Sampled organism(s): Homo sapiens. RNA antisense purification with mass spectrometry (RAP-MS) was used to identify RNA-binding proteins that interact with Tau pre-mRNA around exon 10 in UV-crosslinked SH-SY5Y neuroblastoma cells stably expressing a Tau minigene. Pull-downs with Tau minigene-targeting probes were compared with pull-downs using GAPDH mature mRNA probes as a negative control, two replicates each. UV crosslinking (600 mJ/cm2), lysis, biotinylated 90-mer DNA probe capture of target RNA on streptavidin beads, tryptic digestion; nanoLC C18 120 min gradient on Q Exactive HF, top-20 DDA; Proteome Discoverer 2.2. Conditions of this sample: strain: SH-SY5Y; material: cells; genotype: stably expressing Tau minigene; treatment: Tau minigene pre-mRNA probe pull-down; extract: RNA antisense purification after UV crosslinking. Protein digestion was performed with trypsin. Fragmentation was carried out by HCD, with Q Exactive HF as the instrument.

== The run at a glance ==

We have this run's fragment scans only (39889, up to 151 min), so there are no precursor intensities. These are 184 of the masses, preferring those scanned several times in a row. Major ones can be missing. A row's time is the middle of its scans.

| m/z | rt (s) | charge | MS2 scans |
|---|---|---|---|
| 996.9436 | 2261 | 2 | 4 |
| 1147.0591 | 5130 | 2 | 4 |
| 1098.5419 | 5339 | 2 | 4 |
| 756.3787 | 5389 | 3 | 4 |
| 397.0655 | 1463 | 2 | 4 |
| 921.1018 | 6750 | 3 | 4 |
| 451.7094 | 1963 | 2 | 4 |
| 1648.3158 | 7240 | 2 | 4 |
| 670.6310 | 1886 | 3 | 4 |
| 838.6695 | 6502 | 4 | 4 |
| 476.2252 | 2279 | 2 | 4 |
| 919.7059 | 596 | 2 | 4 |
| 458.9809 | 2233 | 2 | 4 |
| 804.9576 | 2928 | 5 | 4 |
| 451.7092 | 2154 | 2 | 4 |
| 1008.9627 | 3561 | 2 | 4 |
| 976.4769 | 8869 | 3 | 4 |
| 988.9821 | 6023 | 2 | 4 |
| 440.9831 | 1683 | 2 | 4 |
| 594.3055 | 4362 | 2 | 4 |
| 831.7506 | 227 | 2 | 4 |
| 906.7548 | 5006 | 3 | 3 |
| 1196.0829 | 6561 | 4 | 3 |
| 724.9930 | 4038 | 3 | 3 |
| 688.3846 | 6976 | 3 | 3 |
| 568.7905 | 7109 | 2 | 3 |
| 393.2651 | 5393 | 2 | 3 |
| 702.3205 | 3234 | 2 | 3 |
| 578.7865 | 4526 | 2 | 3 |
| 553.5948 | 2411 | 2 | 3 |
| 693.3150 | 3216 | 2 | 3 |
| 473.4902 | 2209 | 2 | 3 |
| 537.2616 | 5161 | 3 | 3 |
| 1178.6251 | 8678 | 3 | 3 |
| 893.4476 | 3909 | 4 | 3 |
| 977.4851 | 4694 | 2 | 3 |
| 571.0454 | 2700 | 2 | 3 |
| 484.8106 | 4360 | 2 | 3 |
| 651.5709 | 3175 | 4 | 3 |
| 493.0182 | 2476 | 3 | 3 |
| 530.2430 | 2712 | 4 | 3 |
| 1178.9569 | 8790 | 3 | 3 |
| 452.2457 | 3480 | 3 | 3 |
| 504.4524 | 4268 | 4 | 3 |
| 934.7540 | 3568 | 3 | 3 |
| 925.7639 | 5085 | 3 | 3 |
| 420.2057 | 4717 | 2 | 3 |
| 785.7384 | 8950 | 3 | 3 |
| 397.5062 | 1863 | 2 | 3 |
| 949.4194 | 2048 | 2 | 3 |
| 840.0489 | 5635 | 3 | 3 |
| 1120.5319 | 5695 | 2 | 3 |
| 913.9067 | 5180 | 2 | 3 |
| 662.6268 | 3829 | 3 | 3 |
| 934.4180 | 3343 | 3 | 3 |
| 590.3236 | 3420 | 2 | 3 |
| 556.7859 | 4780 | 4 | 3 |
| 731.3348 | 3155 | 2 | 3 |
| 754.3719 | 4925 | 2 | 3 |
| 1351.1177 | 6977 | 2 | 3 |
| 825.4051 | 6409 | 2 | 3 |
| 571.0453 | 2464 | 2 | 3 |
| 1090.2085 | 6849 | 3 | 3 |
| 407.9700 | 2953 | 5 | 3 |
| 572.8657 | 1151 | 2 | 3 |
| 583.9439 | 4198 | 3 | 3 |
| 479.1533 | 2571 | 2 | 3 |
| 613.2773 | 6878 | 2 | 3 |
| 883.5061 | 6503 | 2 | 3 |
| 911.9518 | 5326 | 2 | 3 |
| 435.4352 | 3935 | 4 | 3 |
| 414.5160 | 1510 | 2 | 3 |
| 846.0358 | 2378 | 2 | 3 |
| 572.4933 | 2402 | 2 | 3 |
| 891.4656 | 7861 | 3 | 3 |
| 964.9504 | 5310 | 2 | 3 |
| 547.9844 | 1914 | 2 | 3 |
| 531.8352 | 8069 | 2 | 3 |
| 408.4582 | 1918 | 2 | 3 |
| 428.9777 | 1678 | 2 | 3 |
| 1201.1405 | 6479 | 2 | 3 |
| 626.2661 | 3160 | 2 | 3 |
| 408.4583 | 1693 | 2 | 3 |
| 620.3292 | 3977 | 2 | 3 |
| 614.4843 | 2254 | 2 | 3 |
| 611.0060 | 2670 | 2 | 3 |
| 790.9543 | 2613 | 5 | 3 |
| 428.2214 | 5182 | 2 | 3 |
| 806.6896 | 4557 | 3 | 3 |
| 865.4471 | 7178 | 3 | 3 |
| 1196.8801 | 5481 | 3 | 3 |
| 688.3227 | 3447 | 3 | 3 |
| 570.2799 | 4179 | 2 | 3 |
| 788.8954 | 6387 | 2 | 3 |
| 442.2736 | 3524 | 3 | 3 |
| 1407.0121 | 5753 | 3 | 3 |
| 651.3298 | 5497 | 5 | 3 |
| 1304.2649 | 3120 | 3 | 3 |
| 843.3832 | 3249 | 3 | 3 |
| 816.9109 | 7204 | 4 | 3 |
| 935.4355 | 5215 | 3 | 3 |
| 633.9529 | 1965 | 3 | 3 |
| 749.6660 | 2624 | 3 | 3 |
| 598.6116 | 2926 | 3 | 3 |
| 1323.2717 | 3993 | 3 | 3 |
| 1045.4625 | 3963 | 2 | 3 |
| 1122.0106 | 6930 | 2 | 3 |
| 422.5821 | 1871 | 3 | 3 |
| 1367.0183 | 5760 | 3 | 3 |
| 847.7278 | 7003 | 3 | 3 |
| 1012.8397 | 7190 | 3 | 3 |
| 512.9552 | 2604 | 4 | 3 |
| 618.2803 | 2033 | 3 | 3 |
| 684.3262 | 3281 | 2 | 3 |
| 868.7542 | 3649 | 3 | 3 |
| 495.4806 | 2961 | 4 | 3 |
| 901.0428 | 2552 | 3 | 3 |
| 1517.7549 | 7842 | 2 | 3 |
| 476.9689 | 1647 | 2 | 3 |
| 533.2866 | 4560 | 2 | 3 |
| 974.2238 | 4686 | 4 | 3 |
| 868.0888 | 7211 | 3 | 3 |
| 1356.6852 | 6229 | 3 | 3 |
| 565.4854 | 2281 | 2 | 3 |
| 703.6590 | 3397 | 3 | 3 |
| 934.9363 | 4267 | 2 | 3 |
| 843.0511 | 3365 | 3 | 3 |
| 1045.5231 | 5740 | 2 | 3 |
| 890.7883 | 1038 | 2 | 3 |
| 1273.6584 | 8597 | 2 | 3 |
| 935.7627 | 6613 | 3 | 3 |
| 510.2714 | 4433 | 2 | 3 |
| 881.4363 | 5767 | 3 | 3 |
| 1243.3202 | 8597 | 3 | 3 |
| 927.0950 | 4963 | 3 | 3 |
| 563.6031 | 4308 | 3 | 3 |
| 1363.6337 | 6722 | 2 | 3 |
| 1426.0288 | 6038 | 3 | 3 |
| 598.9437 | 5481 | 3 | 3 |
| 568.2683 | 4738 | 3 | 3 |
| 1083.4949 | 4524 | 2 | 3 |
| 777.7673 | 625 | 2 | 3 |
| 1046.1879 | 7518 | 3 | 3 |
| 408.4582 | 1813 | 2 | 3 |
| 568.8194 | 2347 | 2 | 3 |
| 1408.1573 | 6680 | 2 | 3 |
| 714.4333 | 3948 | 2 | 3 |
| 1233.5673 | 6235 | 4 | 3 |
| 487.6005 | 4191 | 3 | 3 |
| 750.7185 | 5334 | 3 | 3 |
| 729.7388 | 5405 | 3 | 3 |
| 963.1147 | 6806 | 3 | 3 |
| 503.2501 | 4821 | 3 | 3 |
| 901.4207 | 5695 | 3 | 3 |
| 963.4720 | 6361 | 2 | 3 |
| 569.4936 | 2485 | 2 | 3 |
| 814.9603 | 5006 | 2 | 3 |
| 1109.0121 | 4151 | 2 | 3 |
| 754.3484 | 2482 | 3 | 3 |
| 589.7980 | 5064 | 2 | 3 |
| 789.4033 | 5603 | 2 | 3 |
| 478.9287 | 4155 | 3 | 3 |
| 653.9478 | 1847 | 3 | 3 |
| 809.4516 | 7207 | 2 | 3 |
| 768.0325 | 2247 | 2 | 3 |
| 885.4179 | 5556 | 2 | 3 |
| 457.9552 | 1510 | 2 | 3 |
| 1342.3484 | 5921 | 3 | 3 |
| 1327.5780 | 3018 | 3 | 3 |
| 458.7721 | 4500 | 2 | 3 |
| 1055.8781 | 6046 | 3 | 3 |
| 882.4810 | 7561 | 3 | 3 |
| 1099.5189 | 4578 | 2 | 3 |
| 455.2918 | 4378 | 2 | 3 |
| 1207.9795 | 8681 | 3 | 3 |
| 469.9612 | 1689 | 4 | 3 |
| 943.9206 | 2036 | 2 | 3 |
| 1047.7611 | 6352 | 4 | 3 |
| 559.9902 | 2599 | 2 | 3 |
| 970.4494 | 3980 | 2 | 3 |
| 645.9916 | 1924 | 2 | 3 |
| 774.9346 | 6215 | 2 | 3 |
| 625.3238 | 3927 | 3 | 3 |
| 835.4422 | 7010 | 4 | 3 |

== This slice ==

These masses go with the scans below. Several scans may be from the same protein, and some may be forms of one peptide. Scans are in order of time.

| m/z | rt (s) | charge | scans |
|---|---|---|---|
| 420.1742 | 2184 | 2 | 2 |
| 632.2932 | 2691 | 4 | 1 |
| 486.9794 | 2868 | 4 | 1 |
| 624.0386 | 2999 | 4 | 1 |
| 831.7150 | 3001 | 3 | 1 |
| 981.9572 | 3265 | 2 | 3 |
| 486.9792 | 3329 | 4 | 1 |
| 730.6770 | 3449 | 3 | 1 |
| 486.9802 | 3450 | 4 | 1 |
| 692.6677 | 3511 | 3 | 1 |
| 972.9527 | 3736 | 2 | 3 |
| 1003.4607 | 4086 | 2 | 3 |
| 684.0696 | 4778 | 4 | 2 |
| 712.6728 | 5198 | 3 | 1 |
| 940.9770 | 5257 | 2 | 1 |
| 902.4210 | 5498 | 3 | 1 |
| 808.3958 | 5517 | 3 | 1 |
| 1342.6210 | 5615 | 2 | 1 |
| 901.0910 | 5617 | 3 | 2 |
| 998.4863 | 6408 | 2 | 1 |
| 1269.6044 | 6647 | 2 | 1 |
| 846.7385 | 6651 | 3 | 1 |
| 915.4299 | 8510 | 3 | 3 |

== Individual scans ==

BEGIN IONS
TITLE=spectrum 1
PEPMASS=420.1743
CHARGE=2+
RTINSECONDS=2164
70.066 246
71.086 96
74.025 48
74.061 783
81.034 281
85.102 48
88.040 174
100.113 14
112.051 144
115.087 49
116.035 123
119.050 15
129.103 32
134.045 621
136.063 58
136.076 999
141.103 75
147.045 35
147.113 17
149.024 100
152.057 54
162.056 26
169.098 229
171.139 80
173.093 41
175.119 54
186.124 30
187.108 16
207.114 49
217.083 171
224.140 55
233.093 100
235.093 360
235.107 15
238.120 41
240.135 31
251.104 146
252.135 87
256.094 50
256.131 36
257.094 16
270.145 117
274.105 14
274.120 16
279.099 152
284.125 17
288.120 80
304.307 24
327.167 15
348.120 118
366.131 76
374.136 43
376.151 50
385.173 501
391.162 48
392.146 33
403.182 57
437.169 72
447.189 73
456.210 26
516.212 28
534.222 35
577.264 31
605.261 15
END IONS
Annotation: 70.07 [immonium P]; 74.06 [immonium T]; 88.04 [immonium D]; 116.04 [y1-H2O]; 134.05 [y1]; 136.08 [immonium Y]; 141.10 [internal-AP-CO]; 169.10 [internal-AP]; 173.09 [internal-AT]; 217.08 [y2-H2O]; 235.09 [y2]; 238.12 [internal-SAP-H2O]; 240.14 [internal-APA]; 251.10 [a2]; 252.14 [internal-PAT-H2O]; 256.09 [internal-DSA-H2O]; 256.13 [internal-SAP]; 270.15 [internal-PAT]; 274.11 [internal-DSA]; 279.10 [b2]; 288.12 [y3-H2O]; 327.17 [internal-SAPA]; 348.12 [b3-H2O]; 366.13 [b3]; 385.17 [y4-H2O]; 403.18 [y4]; 437.17 [b4]; 456.21 [y5-H2O]; 516.21 [b5-H2O]; 534.22 [b5]; 577.26 [a6]; 605.26 [b6]
Best match: YDSAPATD
ID confidence: 99%
Not ruled out: none

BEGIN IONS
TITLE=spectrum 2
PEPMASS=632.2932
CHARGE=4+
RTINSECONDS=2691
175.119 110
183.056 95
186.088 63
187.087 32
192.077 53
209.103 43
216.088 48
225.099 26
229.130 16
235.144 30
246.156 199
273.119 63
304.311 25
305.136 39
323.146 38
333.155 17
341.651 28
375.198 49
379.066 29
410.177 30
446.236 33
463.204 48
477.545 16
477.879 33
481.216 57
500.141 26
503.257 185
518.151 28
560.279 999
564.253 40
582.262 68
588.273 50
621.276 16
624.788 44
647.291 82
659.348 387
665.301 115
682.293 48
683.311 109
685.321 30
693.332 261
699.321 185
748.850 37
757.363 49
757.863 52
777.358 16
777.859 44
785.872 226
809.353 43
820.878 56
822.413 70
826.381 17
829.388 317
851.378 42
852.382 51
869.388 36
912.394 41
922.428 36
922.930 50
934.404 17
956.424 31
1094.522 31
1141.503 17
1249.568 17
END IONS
Annotation: 175.12 [y1]; 186.09 [internal-NA]; 209.10 [internal-AH]; 225.10 [internal-HS]; 229.13 [y2-NH3]; 246.16 [y2]; 273.12 [internal-SGQ]; 323.15 [internal-NAH]; 375.20 [y3]; 410.18 [internal-NAHS]; 446.24 [y4]; 503.26 [y5]; 560.28 [y6]; 659.35 [y7]; 699.32 [y13²⁺]; 822.41 [y8]; 852.38 [b7-H2O]; 934.40 [b16²⁺]; 1094.52 [y11]
Best match: NNYRNAHSATTW[+15.9949]SGQYVGGAEAR
ID confidence: 65%
Not ruled out: none

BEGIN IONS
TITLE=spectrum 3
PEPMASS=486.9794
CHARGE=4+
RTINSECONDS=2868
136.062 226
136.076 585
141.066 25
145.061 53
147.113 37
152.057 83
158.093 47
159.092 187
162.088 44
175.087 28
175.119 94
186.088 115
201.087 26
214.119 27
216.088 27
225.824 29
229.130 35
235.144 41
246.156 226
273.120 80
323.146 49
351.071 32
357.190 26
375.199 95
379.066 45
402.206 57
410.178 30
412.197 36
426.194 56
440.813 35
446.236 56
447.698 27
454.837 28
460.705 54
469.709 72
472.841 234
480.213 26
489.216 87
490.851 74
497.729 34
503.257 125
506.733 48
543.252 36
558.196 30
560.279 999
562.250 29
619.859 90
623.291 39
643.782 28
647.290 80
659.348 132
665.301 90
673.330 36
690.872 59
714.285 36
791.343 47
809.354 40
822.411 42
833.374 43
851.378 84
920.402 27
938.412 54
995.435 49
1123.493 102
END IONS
Annotation: 136.08 [immonium Y]; 145.06 [internal-SG]; 158.09 [a2]; 159.09 [immonium W]; 175.12 [y1]; 186.09 [b2]; 201.09 [internal-AE]; 214.12 [internal-VGG]; 229.13 [y2-NH3]; 246.16 [y2]; 273.12 [internal-SGQ]; 323.15 [b3]; 357.19 [y3-H2O]; 375.20 [y3]; 410.18 [b4]; 426.19 [b8²⁺]; 446.24 [y4]; 460.71 [b9-H2O²⁺]; 469.71 [b9²⁺]; 489.22 [b10-H2O²⁺]; 503.26 [y5]; 543.25 [y6-NH3]; 560.28 [y6]; 562.25 [b11²⁺]; 643.78 [b12²⁺]; 647.29 [b7-H2O]; 659.35 [y7]; 665.30 [b7]; 822.41 [y8]; 833.37 [b8-H2O]; 851.38 [b8]; 920.40 [b9-H2O]; 938.41 [b9]; 995.44 [b10]; 1123.49 [b11]
Best match: NAHSAT[-18.0106]TWSGQYVGGAEAR
ID confidence: 45%
Not ruled out: NAHSATT[-18.0106]WSGQYVGGAEAR [40%]; NAHS[-18.0106]ATTWSGQYVGGAEAR [5%]
Too few site-determining ions to place the modification firmly.

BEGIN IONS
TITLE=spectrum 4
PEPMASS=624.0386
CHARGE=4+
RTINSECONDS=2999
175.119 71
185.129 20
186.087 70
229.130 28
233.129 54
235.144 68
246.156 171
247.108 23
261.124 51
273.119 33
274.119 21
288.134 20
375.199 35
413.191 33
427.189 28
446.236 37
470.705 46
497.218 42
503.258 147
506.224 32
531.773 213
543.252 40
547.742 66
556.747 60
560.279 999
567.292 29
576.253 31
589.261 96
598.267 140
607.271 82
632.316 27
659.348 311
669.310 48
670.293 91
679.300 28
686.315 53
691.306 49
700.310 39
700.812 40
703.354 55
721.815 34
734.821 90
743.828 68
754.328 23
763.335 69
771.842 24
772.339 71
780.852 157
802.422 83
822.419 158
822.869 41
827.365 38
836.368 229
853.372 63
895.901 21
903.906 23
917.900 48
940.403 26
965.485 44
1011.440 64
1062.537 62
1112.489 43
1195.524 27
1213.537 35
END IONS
Annotation: 175.12 [y1]; 186.09 [internal-NA]; 229.13 [y2-NH3]; 246.16 [y2]; 273.12 [internal-SGQ]; 274.12 [internal-WS]; 288.13 [internal-TW]; 375.20 [y3]; 427.19 [b7²⁺]; 446.24 [y4]; 470.71 [b8²⁺]; 497.22 [b9-H2O²⁺]; 503.26 [y5]; 506.22 [b9²⁺]; 543.25 [y6-NH3]; 547.74 [b10-H2O²⁺]; 556.75 [b10²⁺]; 560.28 [y6]; 598.27 [b11-H2O²⁺]; 607.27 [b11²⁺]; 659.35 [y7]; 691.31 [b12-H2O²⁺]; 700.31 [b12²⁺]; 700.81 [b12²⁺ M+1]; 734.82 [b13-H2O²⁺]; 743.83 [b13²⁺]; 763.34 [b14-H2O²⁺]; 772.34 [b14²⁺]; 822.42 [y8]; 827.37 [b15-H2O²⁺]; 836.37 [b15²⁺]; 853.37 [b7]; 917.90 [b16²⁺]; 940.40 [b8]; 1011.44 [b9]; 1112.49 [b10]; 1195.52 [b11-H2O]; 1213.54 [b11]
Best match: N[-17.0265]NYRNAHSATTWSGQYVGGAEAR
ID confidence: 25%
Not ruled out: NN[-17.0265]YRNAHSATTWSGQYVGGAEAR [25%]; NNYRN[-17.0265]AHSATTWSGQYVGGAEAR [25%]
Too few site-determining ions to place the modification firmly.

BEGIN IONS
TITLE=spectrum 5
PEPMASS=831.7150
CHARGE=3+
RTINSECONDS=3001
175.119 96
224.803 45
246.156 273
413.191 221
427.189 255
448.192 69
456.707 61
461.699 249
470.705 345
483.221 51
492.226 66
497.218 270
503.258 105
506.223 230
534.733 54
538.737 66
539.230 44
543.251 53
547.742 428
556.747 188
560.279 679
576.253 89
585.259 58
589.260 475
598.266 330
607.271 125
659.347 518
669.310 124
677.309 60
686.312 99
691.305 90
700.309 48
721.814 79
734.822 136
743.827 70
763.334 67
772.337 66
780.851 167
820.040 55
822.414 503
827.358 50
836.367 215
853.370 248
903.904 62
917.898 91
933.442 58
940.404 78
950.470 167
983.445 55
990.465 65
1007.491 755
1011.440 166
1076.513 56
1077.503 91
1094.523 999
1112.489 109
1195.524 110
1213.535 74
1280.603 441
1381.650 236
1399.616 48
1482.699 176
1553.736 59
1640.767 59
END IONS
Annotation: 175.12 [y1]; 246.16 [y2]; 427.19 [b7²⁺]; 461.70 [b8-H2O²⁺]; 470.71 [b8²⁺]; 497.22 [b9-H2O²⁺]; 503.26 [y5]; 506.22 [b9²⁺]; 543.25 [y6-NH3]; 547.74 [b10-H2O²⁺]; 556.75 [b10²⁺]; 560.28 [y6]; 598.27 [b11-H2O²⁺]; 607.27 [b11²⁺]; 659.35 [y7]; 691.31 [b12-H2O²⁺]; 700.31 [b12²⁺]; 734.82 [b13-H2O²⁺]; 743.83 [b13²⁺]; 763.33 [b14-H2O²⁺]; 772.34 [b14²⁺]; 822.41 [y8]; 827.36 [b15-H2O²⁺]; 836.37 [b15²⁺]; 853.37 [b7]; 917.90 [b16²⁺]; 933.44 [y9-NH3]; 940.40 [b8]; 950.47 [y9]; 983.45 [a9]; 990.47 [y10-NH3]; 1007.49 [y10]; 1011.44 [b9]; 1076.51 [y11-H2O]; 1077.50 [y11-NH3]; 1094.52 [y11]; 1112.49 [b10]; 1195.52 [b11-H2O]; 1213.54 [b11]; 1280.60 [y12]; 1381.65 [y13]; 1399.62 [b12]; 1482.70 [y14]; 1553.74 [y15]; 1640.77 [y16]
Best match: NNYRN[-17.0265]AHSATTWSGQYVGGAEAR
ID confidence: 25%
Not ruled out: N[-17.0265]NYRNAHSATTWSGQYVGGAEAR [25%]; NN[-17.0265]YRNAHSATTWSGQYVGGAEAR [25%]
Too few site-determining ions to place the modification firmly.

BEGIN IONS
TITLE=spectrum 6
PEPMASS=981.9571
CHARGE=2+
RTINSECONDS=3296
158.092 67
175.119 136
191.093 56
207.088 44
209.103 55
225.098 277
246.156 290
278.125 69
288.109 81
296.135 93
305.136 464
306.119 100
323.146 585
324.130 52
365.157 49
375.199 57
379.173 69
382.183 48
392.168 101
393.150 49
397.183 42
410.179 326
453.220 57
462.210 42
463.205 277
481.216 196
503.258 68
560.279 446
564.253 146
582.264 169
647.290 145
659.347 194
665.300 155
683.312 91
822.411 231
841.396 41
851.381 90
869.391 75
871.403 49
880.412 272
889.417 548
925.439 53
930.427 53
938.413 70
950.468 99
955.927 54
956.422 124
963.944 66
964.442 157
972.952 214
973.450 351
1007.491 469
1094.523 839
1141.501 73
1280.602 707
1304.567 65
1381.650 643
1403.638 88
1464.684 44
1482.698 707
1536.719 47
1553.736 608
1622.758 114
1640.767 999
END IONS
Annotation: 158.09 [a2]; 175.12 [y1]; 207.09 [internal-HS-H2O]; 209.10 [internal-AH]; 225.10 [internal-HS]; 246.16 [y2]; 278.13 [internal-AHS-H2O]; 296.14 [internal-AHS]; 305.14 [b3-H2O]; 306.12 [b3-NH3]; 323.15 [b3]; 375.20 [y3]; 382.18 [a4]; 392.17 [b4-H2O]; 393.15 [b4-NH3]; 397.18 [internal-HSAT]; 410.18 [b4]; 453.22 [a5]; 463.21 [b5-H2O]; 481.22 [b5]; 503.26 [y5]; 560.28 [y6]; 564.25 [b6-H2O]; 582.26 [b6]; 659.35 [y7]; 665.30 [b7-H2O]; 683.31 [b7]; 822.41 [y8]; 841.40 [a8]; 851.38 [b8-H2O]; 869.39 [b8]; 880.41 [y17-H2O²⁺]; 889.42 [y17²⁺]; 938.41 [b9-H2O]; 950.47 [y9]; 956.42 [b9]; 972.95 [p-H2O²⁺]; 973.45 [p-NH3²⁺]; 1007.49 [y10]; 1094.52 [y11]; 1141.50 [b11]; 1280.60 [y12]; 1304.57 [b12]; 1381.65 [y13]; 1403.64 [b13]; 1464.68 [y14-H2O]; 1482.70 [y14]; 1536.72 [y15-NH3]; 1553.74 [y15]; 1622.76 [y16-H2O]; 1640.77 [y16]
Best match: NAHSATTWSGQYVGGAEAR
ID confidence: 99%
Not ruled out: none

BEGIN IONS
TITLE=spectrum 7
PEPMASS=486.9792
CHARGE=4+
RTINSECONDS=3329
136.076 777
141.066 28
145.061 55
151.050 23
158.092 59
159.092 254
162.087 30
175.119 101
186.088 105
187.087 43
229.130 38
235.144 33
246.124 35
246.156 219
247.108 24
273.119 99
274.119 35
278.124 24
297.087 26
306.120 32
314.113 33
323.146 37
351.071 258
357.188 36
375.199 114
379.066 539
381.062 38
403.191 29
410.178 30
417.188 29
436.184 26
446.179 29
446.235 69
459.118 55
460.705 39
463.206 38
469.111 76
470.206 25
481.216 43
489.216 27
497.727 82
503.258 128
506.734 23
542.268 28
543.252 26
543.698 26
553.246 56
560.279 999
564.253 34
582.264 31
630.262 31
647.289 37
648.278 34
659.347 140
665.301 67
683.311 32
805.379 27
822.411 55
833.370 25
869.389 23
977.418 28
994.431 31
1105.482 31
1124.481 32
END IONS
Annotation: none
Best match: unassigned

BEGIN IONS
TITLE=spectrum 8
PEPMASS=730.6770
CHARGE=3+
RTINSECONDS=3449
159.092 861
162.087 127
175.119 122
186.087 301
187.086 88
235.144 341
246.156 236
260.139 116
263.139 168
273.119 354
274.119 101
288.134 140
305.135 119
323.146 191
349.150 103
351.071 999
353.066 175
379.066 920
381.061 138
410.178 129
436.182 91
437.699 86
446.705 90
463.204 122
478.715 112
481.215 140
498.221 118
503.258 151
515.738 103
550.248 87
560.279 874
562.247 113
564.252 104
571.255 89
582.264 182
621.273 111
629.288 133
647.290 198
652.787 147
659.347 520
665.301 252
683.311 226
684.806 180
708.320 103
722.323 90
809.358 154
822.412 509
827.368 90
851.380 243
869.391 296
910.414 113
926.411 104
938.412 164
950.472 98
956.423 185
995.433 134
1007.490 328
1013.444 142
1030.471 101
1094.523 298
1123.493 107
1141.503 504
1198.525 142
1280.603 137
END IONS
Against scan 6, the neutral mass is about 227.11 Da heavier. Shared peaks include scan 6's b3, b4, b5, b6, b7, b8, b9 and b11.
Annotation: 159.09 [immonium W]; 186.09 [b2]; 273.12 [internal-SGQ]; 305.14 [b3-H2O]; 323.15 [b3]; 349.15 [internal-GQY]; 410.18 [b4]; 436.18 [internal-SGQY]; 463.20 [b5-H2O]; 478.72 [b9²⁺]; 481.22 [b5]; 498.22 [b10-H2O²⁺]; 562.25 [b11-H2O²⁺]; 564.25 [b6-H2O]; 571.26 [b11²⁺]; 582.26 [b6]; 652.79 [b12²⁺]; 665.30 [b7-H2O]; 683.31 [b7]; 722.32 [b14-NH3²⁺]; 851.38 [b8-H2O]; 869.39 [b8]; 938.41 [b9-H2O]; 956.42 [b9]; 995.43 [b10-H2O]; 1013.44 [b10]; 1123.49 [b11-H2O]; 1141.50 [b11]
Best match: NAHSATTWSGQYVGGAEARIN
ID confidence: 85%
Not ruled out: none

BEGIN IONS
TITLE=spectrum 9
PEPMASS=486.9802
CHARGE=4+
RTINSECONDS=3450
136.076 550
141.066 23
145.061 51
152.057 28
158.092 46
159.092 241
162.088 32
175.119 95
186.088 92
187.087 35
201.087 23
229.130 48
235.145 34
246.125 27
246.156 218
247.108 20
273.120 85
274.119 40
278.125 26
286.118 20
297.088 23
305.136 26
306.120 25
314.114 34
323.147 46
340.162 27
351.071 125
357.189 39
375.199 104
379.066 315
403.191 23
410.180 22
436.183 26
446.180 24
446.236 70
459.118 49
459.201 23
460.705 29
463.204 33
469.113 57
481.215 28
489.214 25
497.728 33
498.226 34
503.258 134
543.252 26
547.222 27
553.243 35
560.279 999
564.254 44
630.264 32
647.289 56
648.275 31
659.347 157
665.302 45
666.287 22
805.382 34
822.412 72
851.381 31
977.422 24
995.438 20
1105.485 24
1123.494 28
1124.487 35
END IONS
Annotation: none
Best match: unknown

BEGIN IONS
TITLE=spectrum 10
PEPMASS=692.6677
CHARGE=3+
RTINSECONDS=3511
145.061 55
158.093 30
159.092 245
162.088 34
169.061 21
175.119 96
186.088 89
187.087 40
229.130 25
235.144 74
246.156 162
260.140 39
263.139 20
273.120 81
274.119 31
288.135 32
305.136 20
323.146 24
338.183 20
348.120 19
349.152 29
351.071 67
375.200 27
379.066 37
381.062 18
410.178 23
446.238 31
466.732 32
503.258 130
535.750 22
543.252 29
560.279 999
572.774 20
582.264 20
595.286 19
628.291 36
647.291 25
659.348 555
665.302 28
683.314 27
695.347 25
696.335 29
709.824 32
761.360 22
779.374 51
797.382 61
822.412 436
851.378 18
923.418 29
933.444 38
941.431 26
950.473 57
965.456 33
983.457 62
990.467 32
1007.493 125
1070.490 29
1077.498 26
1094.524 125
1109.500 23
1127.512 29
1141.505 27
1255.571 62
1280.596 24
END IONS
Compared with scan 6, the neutral mass is about 113.08 Da heavier. Shared peaks include scan 6's b3, b4, b6, b7 and b11.
Annotation: 158.09 [a2]; 159.09 [immonium W]; 169.06 [b2-NH3]; 186.09 [b2]; 305.14 [b3-H2O]; 323.15 [b3]; 410.18 [b4]; 582.26 [b6]; 665.30 [b7-H2O]; 683.31 [b7]; 851.38 [b8-H2O]; 1141.51 [b11]
Best match: NAHSATTWSGQYVGGAEARI
ID confidence: 70%
Not ruled out: none

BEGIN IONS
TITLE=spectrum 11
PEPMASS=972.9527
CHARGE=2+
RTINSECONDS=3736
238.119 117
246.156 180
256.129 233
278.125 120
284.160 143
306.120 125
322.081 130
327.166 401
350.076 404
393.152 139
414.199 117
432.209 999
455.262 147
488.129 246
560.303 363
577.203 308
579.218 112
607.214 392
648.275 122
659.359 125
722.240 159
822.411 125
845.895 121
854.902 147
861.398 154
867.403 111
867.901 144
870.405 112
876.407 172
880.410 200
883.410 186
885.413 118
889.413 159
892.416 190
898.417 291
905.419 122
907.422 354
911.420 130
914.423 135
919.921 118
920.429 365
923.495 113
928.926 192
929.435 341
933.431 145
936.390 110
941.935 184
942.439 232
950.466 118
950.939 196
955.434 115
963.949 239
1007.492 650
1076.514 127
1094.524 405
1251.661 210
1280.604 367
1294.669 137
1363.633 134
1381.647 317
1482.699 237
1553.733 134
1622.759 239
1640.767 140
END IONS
Annotation: none
Best match: no confident match

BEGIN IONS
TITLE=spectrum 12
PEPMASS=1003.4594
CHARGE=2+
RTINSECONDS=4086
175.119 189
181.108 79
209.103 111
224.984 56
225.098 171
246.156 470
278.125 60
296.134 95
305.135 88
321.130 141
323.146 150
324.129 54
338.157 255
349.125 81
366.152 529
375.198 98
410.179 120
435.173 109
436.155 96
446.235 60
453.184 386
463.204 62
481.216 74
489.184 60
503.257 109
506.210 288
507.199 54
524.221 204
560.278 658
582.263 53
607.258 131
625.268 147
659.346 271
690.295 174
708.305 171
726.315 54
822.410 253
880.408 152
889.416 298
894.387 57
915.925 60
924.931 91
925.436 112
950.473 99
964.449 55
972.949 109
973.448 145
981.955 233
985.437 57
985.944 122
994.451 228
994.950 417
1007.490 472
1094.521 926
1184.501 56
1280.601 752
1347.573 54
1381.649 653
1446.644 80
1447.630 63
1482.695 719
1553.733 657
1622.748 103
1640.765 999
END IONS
Compared with scan 6, this peptide measures about 43.00 Da heavier. The peaks in common include that scan's y10, y11, y12, y13, y14, y15, y16 and y17²⁺. Shifted by that mass: that scan's b3 to 366.15, b4 to 453.18, b5 to 524.22, b6 to 625.27, b7 to 726.32.
Annotation: 175.12 [y1]; 181.11 [internal-AH-CO]; 209.10 [internal-AH]; 225.10 [internal-HS]; 246.16 [y2]; 278.13 [internal-AHS-H2O]; 296.13 [internal-AHS]; 338.16 [a3]; 349.13 [b3-NH3]; 366.15 [b3]; 375.20 [y3]; 435.17 [b4-H2O]; 436.16 [b4-NH3]; 446.24 [y4]; 453.18 [b4]; 503.26 [y5]; 506.21 [b5-H2O]; 507.20 [b5-NH3]; 524.22 [b5]; 560.28 [y6]; 607.26 [b6-H2O]; 625.27 [b6]; 659.35 [y7]; 708.31 [b7-H2O]; 726.32 [b7]; 822.41 [y8]; 880.41 [y17-H2O²⁺]; 889.42 [y17²⁺]; 894.39 [b8-H2O]; 915.93 [y18-H2O²⁺]; 924.93 [y18²⁺]; 925.44 [y18²⁺ M+1]; 950.47 [y9]; 994.45 [p-H2O²⁺]; 994.95 [p-NH3²⁺]; 1007.49 [y10]; 1094.52 [y11]; 1184.50 [b11]; 1280.60 [y12]; 1347.57 [b12]; 1381.65 [y13]; 1446.64 [b13]; 1482.70 [y14]; 1553.73 [y15]; 1622.75 [y16-H2O]; 1640.77 [y16]
Best match: [+43.0058]-NAHSATTWSGQYVGGAEAR
ID confidence: 90%
Not ruled out: none

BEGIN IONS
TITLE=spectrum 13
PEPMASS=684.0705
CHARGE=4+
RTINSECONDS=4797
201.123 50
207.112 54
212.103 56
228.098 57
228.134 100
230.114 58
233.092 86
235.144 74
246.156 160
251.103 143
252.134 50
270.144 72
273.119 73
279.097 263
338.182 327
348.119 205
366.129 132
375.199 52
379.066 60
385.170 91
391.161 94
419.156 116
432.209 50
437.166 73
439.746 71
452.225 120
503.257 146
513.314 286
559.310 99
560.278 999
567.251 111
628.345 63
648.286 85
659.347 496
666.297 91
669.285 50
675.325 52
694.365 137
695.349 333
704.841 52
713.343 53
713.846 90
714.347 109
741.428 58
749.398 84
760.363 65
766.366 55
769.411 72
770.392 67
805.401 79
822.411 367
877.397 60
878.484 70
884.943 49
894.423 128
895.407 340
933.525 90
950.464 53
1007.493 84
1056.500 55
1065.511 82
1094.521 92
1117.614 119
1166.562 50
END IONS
Annotation: 212.10 [internal-GTA-H2O]; 230.11 [internal-GTA]; 251.10 [a2]; 252.13 [internal-PAT-H2O]; 270.14 [internal-PAT]; 279.10 [b2]; 338.18 [y2]; 348.12 [b3-H2O]; 366.13 [b3]; 385.17 [internal-PATD]; 419.16 [b4-H2O]; 437.17 [b4]; 452.23 [y3]; 694.37 [y5]; 704.84 [y11-H2O²⁺]; 713.85 [y11²⁺]; 714.35 [y11²⁺ M+1]; 766.37 [y21³⁺]; 770.39 [y12²⁺]; 884.94 [y15²⁺]; 895.41 [y6-NH3]; 1056.50 [y19-NH3²⁺]; 1065.51 [y8-NH3]; 1166.56 [y9-NH3]
Best match: YDSAPATDGSGTALGWTVAW[+31.9898]KNNYR
ID confidence: 40%
Not ruled out: none

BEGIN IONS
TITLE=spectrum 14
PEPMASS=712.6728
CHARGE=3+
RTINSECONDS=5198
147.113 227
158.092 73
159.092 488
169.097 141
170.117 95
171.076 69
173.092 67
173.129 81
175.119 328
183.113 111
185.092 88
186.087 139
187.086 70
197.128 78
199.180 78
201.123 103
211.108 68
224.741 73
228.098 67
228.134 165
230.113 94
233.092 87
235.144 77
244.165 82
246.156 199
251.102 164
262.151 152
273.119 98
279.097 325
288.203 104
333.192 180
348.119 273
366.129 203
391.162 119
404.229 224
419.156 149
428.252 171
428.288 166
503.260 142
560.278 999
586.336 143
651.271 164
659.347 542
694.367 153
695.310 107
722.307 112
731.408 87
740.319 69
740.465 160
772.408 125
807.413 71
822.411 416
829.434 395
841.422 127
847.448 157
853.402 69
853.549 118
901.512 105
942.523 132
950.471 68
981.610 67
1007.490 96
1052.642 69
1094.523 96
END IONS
Annotation: 147.11 [y1]; 159.09 [immonium W]; 230.11 [internal-GTA]; 251.10 [a2]; 279.10 [b2]; 333.19 [y2]; 348.12 [b3-H2O]; 366.13 [b3]; 404.23 [y3]; 419.16 [b4-H2O]; 586.34 [y5]; 772.41 [y6]; 829.43 [y7]; 841.42 [y17-H2O²⁺]; 942.52 [y8]
Best match: YDSAPATDGSGTALGWT[-18.0106]VAWK
ID confidence: 40%
Not ruled out: none

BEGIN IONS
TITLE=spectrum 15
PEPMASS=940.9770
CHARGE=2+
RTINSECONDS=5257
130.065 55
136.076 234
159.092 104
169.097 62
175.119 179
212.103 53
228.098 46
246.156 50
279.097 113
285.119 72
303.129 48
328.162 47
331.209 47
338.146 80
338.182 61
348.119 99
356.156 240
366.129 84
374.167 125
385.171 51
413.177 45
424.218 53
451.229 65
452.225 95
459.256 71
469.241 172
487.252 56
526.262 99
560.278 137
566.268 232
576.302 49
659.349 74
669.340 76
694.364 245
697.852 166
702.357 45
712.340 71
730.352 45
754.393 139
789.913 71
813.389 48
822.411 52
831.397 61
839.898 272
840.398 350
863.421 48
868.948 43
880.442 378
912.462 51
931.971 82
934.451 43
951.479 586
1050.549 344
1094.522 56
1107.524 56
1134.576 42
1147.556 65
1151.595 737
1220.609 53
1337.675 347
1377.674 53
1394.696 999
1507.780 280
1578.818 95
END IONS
Annotation: 136.08 [immonium Y]; 159.09 [immonium W]; 175.12 [y1]; 285.12 [b4-H2O]; 303.13 [b4]; 338.18 [y2]; 356.16 [b5-H2O]; 374.17 [b5]; 452.23 [y3]; 459.26 [a6]; 469.24 [b6-H2O]; 487.25 [b6]; 526.26 [b7-H2O]; 566.27 [y4]; 576.30 [y9²⁺]; 669.34 [y10²⁺]; 694.36 [y5]; 697.85 [y11²⁺]; 702.36 [a8]; 712.34 [b8-H2O]; 730.35 [b8]; 754.39 [y12²⁺]; 789.91 [y13²⁺]; 813.39 [b9-H2O]; 831.40 [b9]; 863.42 [y6-NH3]; 868.95 [y15²⁺]; 880.44 [y6]; 912.46 [y16²⁺]; 931.97 [p-H2O²⁺]; 934.45 [y7-NH3]; 951.48 [y7]; 1050.55 [y8]; 1134.58 [y9-NH3]; 1151.60 [y9]; 1337.68 [y10]; 1377.67 [y11-NH3]; 1394.70 [y11]; 1507.78 [y12]; 1578.82 [y13]
Best match: GSGTALGWTVAWKNNYR
ID confidence: 99%
Not ruled out: none

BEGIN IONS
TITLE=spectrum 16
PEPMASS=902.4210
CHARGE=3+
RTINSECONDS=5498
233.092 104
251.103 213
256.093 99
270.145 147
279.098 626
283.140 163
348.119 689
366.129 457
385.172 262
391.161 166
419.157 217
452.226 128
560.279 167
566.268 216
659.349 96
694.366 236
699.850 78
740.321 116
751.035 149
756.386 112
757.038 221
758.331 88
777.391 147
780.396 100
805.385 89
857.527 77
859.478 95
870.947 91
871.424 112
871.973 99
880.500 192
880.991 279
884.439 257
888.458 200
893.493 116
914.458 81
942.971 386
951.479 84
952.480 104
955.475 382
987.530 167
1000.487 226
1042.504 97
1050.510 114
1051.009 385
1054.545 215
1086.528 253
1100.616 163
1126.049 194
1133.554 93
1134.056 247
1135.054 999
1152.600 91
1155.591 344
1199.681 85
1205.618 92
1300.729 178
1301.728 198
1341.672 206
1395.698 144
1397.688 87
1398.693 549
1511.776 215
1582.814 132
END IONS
Compared with scan 15, this peptide measures about 824.30 Da heavier. Shared peaks include that scan's y3, y4 and y5.
Annotation: 251.10 [a2]; 270.15 [internal-PAT]; 279.10 [b2]; 348.12 [b3-H2O]; 366.13 [b3]; 385.17 [internal-PATD]; 419.16 [b4-H2O]; 452.23 [y3]; 566.27 [y4]; 694.37 [y5]; 699.85 [y11²⁺]; 756.39 [y12²⁺]; 870.95 [y15²⁺]; 884.44 [y6]; 914.46 [y16²⁺]; 942.97 [y17²⁺]; 955.48 [y7]; 1000.49 [y18²⁺]; 1042.50 [y19-NH3²⁺]; 1051.01 [y19²⁺]; 1054.55 [y8]; 1086.53 [y20²⁺]; 1126.05 [y21-H2O²⁺]; 1135.05 [y21²⁺]; 1155.59 [y9]; 1341.67 [y10]; 1398.69 [y11]; 1511.78 [y12]; 1582.81 [y13]
Best match: YDSAPATDGSGTALGWTVAW[+3.9949]KNNYR
ID confidence: 90%
Not ruled out: none

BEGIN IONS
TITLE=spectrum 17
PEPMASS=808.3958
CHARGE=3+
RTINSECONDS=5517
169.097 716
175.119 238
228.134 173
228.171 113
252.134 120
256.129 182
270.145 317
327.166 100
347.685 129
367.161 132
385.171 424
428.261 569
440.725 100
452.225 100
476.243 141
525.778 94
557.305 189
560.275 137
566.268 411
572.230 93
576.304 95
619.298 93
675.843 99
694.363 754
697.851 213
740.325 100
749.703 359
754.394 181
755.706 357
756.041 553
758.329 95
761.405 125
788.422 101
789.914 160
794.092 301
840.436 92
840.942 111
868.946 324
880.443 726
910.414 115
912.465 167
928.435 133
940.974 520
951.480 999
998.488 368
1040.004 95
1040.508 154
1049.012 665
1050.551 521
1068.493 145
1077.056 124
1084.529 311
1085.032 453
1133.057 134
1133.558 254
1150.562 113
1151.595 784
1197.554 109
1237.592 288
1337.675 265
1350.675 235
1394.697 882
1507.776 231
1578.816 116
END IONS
Relative to scan 15, this peptide measures about 542.23 Da heavier. Recurring here: scan 15's y11, y11²⁺, y12, y12²⁺, y13, y13²⁺, y15²⁺ and y16²⁺.
Annotation: 169.10 [internal-AP]; 175.12 [y1]; 228.13 [a3]; 252.13 [internal-PAT-H2O]; 256.13 [b3]; 270.15 [internal-PAT]; 327.17 [b4]; 347.69 [y5²⁺]; 385.17 [internal-PATD]; 440.73 [y6²⁺]; 452.23 [y3]; 476.24 [y7²⁺]; 525.78 [y8²⁺]; 566.27 [y4]; 576.30 [y9²⁺]; 694.36 [y5]; 697.85 [y11²⁺]; 754.39 [y12²⁺]; 755.71 [y21³⁺]; 756.04 [y21³⁺ M+1]; 789.91 [y13²⁺]; 840.44 [y14²⁺]; 840.94 [y14²⁺ M+1]; 868.95 [y15²⁺]; 880.44 [y6]; 912.47 [y16²⁺]; 940.97 [y17²⁺]; 951.48 [y7]; 998.49 [y18²⁺]; 1040.00 [y19-H2O²⁺]; 1040.51 [y19-H2O²⁺ M+1]; 1049.01 [y19²⁺]; 1050.55 [y8]; 1068.49 [b13-H2O]; 1084.53 [y20²⁺]; 1085.03 [y20²⁺ M+1]; 1133.06 [y21²⁺]; 1133.56 [y21²⁺ M+1]; 1151.60 [y9]; 1337.68 [y10]; 1394.70 [y11]; 1507.78 [y12]; 1578.82 [y13]
Best match: SAPATDGSGTALGWTVAWKNNYR
ID confidence: 99%
Not ruled out: none

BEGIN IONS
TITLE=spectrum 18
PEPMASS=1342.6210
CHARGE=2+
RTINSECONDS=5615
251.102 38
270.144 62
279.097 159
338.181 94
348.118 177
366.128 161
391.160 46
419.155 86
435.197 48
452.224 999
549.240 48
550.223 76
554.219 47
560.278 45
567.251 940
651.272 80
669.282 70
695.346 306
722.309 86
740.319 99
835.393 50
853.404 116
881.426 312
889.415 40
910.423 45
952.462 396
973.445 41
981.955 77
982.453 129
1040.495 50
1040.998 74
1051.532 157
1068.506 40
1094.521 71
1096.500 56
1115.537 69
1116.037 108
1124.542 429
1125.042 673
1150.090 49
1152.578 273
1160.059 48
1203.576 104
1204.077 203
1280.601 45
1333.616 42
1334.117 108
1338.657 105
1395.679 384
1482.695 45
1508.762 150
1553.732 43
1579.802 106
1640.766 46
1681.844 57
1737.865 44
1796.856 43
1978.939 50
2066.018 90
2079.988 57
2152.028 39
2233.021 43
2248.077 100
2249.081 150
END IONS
Annotation: 251.10 [a2]; 270.14 [internal-PAT]; 279.10 [b2]; 338.18 [y2]; 348.12 [b3-H2O]; 366.13 [b3]; 419.16 [b4-H2O]; 435.20 [y3-NH3]; 452.22 [y3]; 549.24 [y4]; 1040.50 [y19²⁺]; 1041.00 [y19²⁺ M+1]; 1068.51 [b21²⁺]; 1115.54 [y21-H2O²⁺]; 1116.04 [y21-NH3²⁺]; 1124.54 [y21²⁺]; 1125.04 [y21²⁺ M+1]; 1160.06 [y22²⁺]; 1203.58 [y23²⁺]; 1204.08 [y23²⁺ M+1]; 1333.62 [p-H2O²⁺]; 1334.12 [p-NH3²⁺]; 1978.94 [y18]; 2079.99 [y19]; 2233.02 [b22]; 2248.08 [y21]; 2249.08 [y21 M+1]
Best match: YDSAPATDGSGTALGWTVAWKN[-17.0265]NYR
ID confidence: 20%
Not ruled out: YDSAPATDGSGTALGWTVAWKNN[-17.0265]YR [15%]
Too few site-determining ions to place the modification firmly.

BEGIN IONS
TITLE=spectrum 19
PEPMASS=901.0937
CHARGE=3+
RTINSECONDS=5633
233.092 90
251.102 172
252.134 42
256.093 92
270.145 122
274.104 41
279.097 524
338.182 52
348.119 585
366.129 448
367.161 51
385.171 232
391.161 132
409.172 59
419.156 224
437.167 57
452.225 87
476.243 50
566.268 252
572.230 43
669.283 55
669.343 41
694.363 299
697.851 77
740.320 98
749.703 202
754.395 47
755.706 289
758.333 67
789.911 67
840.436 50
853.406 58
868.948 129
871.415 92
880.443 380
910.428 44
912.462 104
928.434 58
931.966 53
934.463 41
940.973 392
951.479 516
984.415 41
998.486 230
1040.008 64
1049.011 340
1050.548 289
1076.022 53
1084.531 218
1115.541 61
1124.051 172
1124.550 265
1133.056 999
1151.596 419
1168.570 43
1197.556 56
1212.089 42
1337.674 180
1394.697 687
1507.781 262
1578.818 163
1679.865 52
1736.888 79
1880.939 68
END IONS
Relative to scan 16, this peptide measures about 3.98 Da lighter. Shared peaks include that scan's b2, b3, y3, y4 and y5. Moved by the same mass: scan 16's y6 to 880.44, y7 to 951.48, y8 to 1050.55, y9 to 1151.60, y10 to 1337.67.
Annotation: 251.10 [a2]; 252.13 [internal-PAT-H2O]; 256.09 [internal-DSA-H2O]; 270.15 [internal-PAT]; 274.10 [internal-DSA]; 279.10 [b2]; 338.18 [y2]; 348.12 [b3-H2O]; 366.13 [b3]; 385.17 [internal-PATD]; 409.17 [a4]; 419.16 [b4-H2O]; 437.17 [b4]; 452.23 [y3]; 476.24 [y7²⁺]; 566.27 [y4]; 669.34 [y10²⁺]; 694.36 [y5]; 697.85 [y11²⁺]; 754.40 [y12²⁺]; 789.91 [y13²⁺]; 840.44 [y14²⁺]; 868.95 [y15²⁺]; 880.44 [y6]; 912.46 [y16²⁺]; 931.97 [y17-H2O²⁺]; 940.97 [y17²⁺]; 951.48 [y7]; 998.49 [y18²⁺]; 1040.01 [y19-H2O²⁺]; 1049.01 [y19²⁺]; 1050.55 [y8]; 1076.02 [y20-NH3²⁺]; 1084.53 [y20²⁺]; 1124.05 [y21-H2O²⁺]; 1124.55 [y21-NH3²⁺]; 1133.06 [y21²⁺]; 1151.60 [y9]; 1168.57 [y22²⁺]; 1212.09 [y23²⁺]; 1337.67 [y10]; 1394.70 [y11]; 1507.78 [y12]; 1578.82 [y13]; 1679.87 [y14]; 1736.89 [y15]; 1880.94 [y17]
Best match: YDSAPATDGSGTALGWTVAWKNNYR
ID confidence: 99%
Not ruled out: none

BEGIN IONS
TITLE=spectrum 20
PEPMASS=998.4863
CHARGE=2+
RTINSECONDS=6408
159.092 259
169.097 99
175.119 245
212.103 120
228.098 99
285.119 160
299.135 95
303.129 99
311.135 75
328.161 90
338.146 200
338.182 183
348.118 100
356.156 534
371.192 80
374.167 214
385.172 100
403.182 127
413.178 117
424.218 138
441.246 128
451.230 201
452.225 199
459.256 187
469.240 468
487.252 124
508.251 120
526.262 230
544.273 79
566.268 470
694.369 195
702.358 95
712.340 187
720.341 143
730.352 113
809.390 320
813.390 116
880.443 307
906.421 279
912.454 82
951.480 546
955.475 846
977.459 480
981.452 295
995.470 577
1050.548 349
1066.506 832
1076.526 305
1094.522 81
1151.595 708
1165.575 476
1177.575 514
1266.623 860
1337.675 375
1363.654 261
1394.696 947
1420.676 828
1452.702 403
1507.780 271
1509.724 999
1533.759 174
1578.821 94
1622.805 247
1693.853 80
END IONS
Compared with scan 15, this peptide measures about 115.02 Da heavier. Recurring here: scan 15's y7, y8, y9, y10, y11, y12, y13 and y16²⁺.
Annotation: 159.09 [immonium W]; 175.12 [y1]; 303.13 [internal-GSGT]; 338.18 [y2]; 452.23 [y3]; 566.27 [y4]; 694.37 [y5]; 880.44 [y6]; 912.45 [y16²⁺]; 951.48 [y7]; 1050.55 [y8]; 1151.60 [y9]; 1337.68 [y10]; 1394.70 [y11]; 1507.78 [y12]; 1578.82 [y13]
Best match: DGSGTALGWTVAWKNNYR
ID confidence: 99%
Not ruled out: none

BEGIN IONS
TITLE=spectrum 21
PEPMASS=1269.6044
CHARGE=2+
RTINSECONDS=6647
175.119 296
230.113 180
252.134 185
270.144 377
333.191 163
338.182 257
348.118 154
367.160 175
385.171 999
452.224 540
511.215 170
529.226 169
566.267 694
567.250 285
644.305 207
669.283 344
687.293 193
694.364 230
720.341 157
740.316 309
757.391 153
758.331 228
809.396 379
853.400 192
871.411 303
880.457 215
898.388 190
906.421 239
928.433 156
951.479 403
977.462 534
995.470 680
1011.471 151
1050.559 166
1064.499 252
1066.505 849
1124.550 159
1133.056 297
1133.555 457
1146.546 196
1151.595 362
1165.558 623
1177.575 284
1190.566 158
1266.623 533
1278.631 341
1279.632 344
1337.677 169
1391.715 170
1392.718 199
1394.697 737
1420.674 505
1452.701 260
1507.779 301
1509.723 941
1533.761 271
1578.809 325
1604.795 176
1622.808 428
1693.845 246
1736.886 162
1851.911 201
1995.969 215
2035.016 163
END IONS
Compared with scan 17, this peptide measures about 115.03 Da heavier. The peaks in common include that scan's y5, y7, y9, y10, y11, y12, y13 and y21²⁺.
Annotation: 175.12 [y1]; 230.11 [internal-GTA]; 252.13 [internal-PAT-H2O]; 270.14 [internal-PAT]; 338.18 [y2]; 385.17 [internal-PATD]; 452.22 [y3]; 529.23 [internal-PATDGS]; 566.27 [y4]; 694.36 [y5]; 951.48 [y7]; 1124.55 [y21-NH3²⁺]; 1133.06 [y21²⁺]; 1133.56 [y21²⁺ M+1]; 1151.60 [y9]; 1337.68 [y10]; 1394.70 [y11]; 1507.78 [y12]; 1578.81 [y13]; 1736.89 [y15]; 1995.97 [y18]
Best match: DSAPATDGSGTALGWTVAWKNNYR
ID confidence: 99%
Not ruled out: none

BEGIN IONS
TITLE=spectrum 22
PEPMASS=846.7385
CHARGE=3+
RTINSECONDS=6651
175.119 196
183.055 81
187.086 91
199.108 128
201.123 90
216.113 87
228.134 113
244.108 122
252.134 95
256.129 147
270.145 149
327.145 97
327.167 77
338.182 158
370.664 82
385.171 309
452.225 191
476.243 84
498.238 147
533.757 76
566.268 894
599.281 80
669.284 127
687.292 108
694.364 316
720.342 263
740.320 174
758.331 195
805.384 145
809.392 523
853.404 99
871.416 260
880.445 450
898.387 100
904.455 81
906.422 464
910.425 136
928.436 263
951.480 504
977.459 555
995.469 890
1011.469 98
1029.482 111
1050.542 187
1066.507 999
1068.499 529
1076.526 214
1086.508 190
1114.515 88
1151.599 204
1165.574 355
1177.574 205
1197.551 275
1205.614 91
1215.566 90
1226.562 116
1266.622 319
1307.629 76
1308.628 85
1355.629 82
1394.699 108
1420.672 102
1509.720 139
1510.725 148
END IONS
The same neutral mass as scan 21, in a different charge state and at about the same time. The peaks in common include that scan's y1, y2, y3, y4, y5, y7, y9 and y11.
Annotation: 175.12 [y1]; 252.13 [internal-PAT-H2O]; 256.13 [internal-SAP]; 270.15 [internal-PAT]; 327.17 [internal-SAPA]; 338.18 [y2]; 385.17 [internal-PATD]; 452.23 [y3]; 476.24 [y7²⁺]; 566.27 [y4]; 694.36 [y5]; 880.45 [y6]; 951.48 [y7]; 1050.54 [y8]; 1151.60 [y9]; 1394.70 [y11]
Best match: DSAPATDGSGTALGWTVAWKNNYR
ID confidence: 90%
Not ruled out: none

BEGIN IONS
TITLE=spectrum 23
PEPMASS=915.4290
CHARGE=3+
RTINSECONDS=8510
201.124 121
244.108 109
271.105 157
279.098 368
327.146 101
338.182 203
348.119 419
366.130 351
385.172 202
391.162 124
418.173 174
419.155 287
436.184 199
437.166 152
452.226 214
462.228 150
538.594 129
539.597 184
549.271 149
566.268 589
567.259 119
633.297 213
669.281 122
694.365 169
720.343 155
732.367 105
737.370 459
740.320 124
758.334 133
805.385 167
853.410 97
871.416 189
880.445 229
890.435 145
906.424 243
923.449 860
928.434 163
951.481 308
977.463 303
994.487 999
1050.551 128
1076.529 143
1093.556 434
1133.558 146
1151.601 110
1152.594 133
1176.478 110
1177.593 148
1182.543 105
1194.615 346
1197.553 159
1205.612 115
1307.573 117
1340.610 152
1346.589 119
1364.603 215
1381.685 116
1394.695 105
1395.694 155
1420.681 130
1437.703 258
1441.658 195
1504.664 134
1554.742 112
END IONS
Relative to scan 19, the neutral mass is about 43.01 Da heavier. Recurring here: scan 19's b2, b3, b4, y2, y3 and y4. Shifted by that mass: scan 19's y5 to 737.37, y6 to 923.45, y7 to 994.49, y8 to 1093.56, y11 to 1437.70.
Annotation: 201.12 [internal-TV]; 244.11 [internal-GW]; 279.10 [b2]; 338.18 [y2]; 348.12 [b3-H2O]; 366.13 [b3]; 385.17 [internal-PATD]; 419.16 [b4-H2O]; 437.17 [b4]; 452.23 [y3]; 462.23 [y6²⁺]; 566.27 [y4]; 720.34 [y5-NH3]; 737.37 [y5]; 906.42 [y6-NH3]; 923.45 [y6]; 977.46 [y7-NH3]; 994.49 [y7]; 1076.53 [y8-NH3]; 1093.56 [y8]; 1176.48 [b13-H2O]; 1307.57 [b14]; 1346.59 [b15-H2O]; 1364.60 [b15]; 1420.68 [y11-NH3]; 1437.70 [y11]
Best match: YDSAPATDGSGTALGWTVAWK[+43.0058]NNYR
ID confidence: 90%
Not ruled out: none

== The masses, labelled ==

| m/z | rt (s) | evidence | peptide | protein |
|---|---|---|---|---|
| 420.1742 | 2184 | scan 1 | YDSAPATD | Streptavidin (P22629) of Streptomyces avidinii, a contaminant |
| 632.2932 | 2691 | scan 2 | NNYRNAHSATTW[+15.9949]SGQYVGGAEAR (uncertain) | Streptavidin (P22629) of Streptomyces avidinii, a contaminant, if the peptide is right |
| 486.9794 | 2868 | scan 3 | NAHSAT[-18.0106]TWSGQYVGGAEAR (site uncertain) | Streptavidin (P22629) of Streptomyces avidinii, a contaminant |
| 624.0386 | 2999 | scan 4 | N[-17.0265]NYRNAHSATTWSGQYVGGAEAR (only a guess) | Streptavidin (P22629) of Streptomyces avidinii, a contaminant, if the peptide is right |
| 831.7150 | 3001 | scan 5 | NNYRN[-17.0265]AHSATTWSGQYVGGAEAR (only a guess) | Streptavidin (P22629) of Streptomyces avidinii, a contaminant, if the peptide is right |
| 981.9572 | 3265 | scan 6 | NAHSATTWSGQYVGGAEAR | Streptavidin (P22629) of Streptomyces avidinii, a contaminant |
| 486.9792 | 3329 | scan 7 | unassigned | - |
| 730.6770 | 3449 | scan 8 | NAHSATTWSGQYVGGAEARIN | Streptavidin (P22629) of Streptomyces avidinii, a contaminant |
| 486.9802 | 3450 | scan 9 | unassigned | - |
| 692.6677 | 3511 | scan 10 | NAHSATTWSGQYVGGAEARI (uncertain) | Streptavidin (P22629) of Streptomyces avidinii, a contaminant, if the peptide is right |
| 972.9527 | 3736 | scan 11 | unassigned | - |
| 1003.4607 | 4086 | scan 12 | [+43.0058]-NAHSATTWSGQYVGGAEAR | Streptavidin (P22629) of Streptomyces avidinii, a contaminant |
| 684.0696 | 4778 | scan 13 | YDSAPATDGSGTALGWTVAW[+31.9898]KNNYR (only a guess) | Streptavidin (P22629) of Streptomyces avidinii, a contaminant, if the peptide is right |
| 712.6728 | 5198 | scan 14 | YDSAPATDGSGTALGWT[-18.0106]VAWK (only a guess) | Streptavidin (P22629) of Streptomyces avidinii, a contaminant, if the peptide is right |
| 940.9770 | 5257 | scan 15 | GSGTALGWTVAWKNNYR | Streptavidin (P22629) of Streptomyces avidinii, a contaminant |
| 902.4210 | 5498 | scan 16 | YDSAPATDGSGTALGWTVAW[+3.9949]KNNYR | Streptavidin (P22629) of Streptomyces avidinii, a contaminant |
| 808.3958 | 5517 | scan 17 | SAPATDGSGTALGWTVAWKNNYR | Streptavidin (P22629) of Streptomyces avidinii, a contaminant |
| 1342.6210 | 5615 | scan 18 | YDSAPATDGSGTALGWTVAWKN[-17.0265]NYR (only a guess) | Streptavidin (P22629) of Streptomyces avidinii, a contaminant, if the peptide is right |
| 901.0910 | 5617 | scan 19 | YDSAPATDGSGTALGWTVAWKNNYR | Streptavidin (P22629) of Streptomyces avidinii, a contaminant |
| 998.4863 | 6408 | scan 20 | DGSGTALGWTVAWKNNYR | Streptavidin (P22629) of Streptomyces avidinii, a contaminant |
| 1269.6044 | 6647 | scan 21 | DSAPATDGSGTALGWTVAWKNNYR | Streptavidin (P22629) of Streptomyces avidinii, a contaminant |
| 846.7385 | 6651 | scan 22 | DSAPATDGSGTALGWTVAWKNNYR | Streptavidin (P22629) of Streptomyces avidinii, a contaminant |
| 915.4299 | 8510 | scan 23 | YDSAPATDGSGTALGWTVAWK[+43.0058]NNYR | Streptavidin (P22629) of Streptomyces avidinii, a contaminant |

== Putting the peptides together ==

- Scans 1, 3, 6, 8, 12, 15, 16, 17, 19, 20, 21, 22 and 23: 8 peptides of Streptavidin (P22629, Streptomyces avidinii), a common contaminant. These scans cover residues 84-129 of its 183 residues. Scans 2, 4, 5, 10, 13, 14 and 18 may belong here too.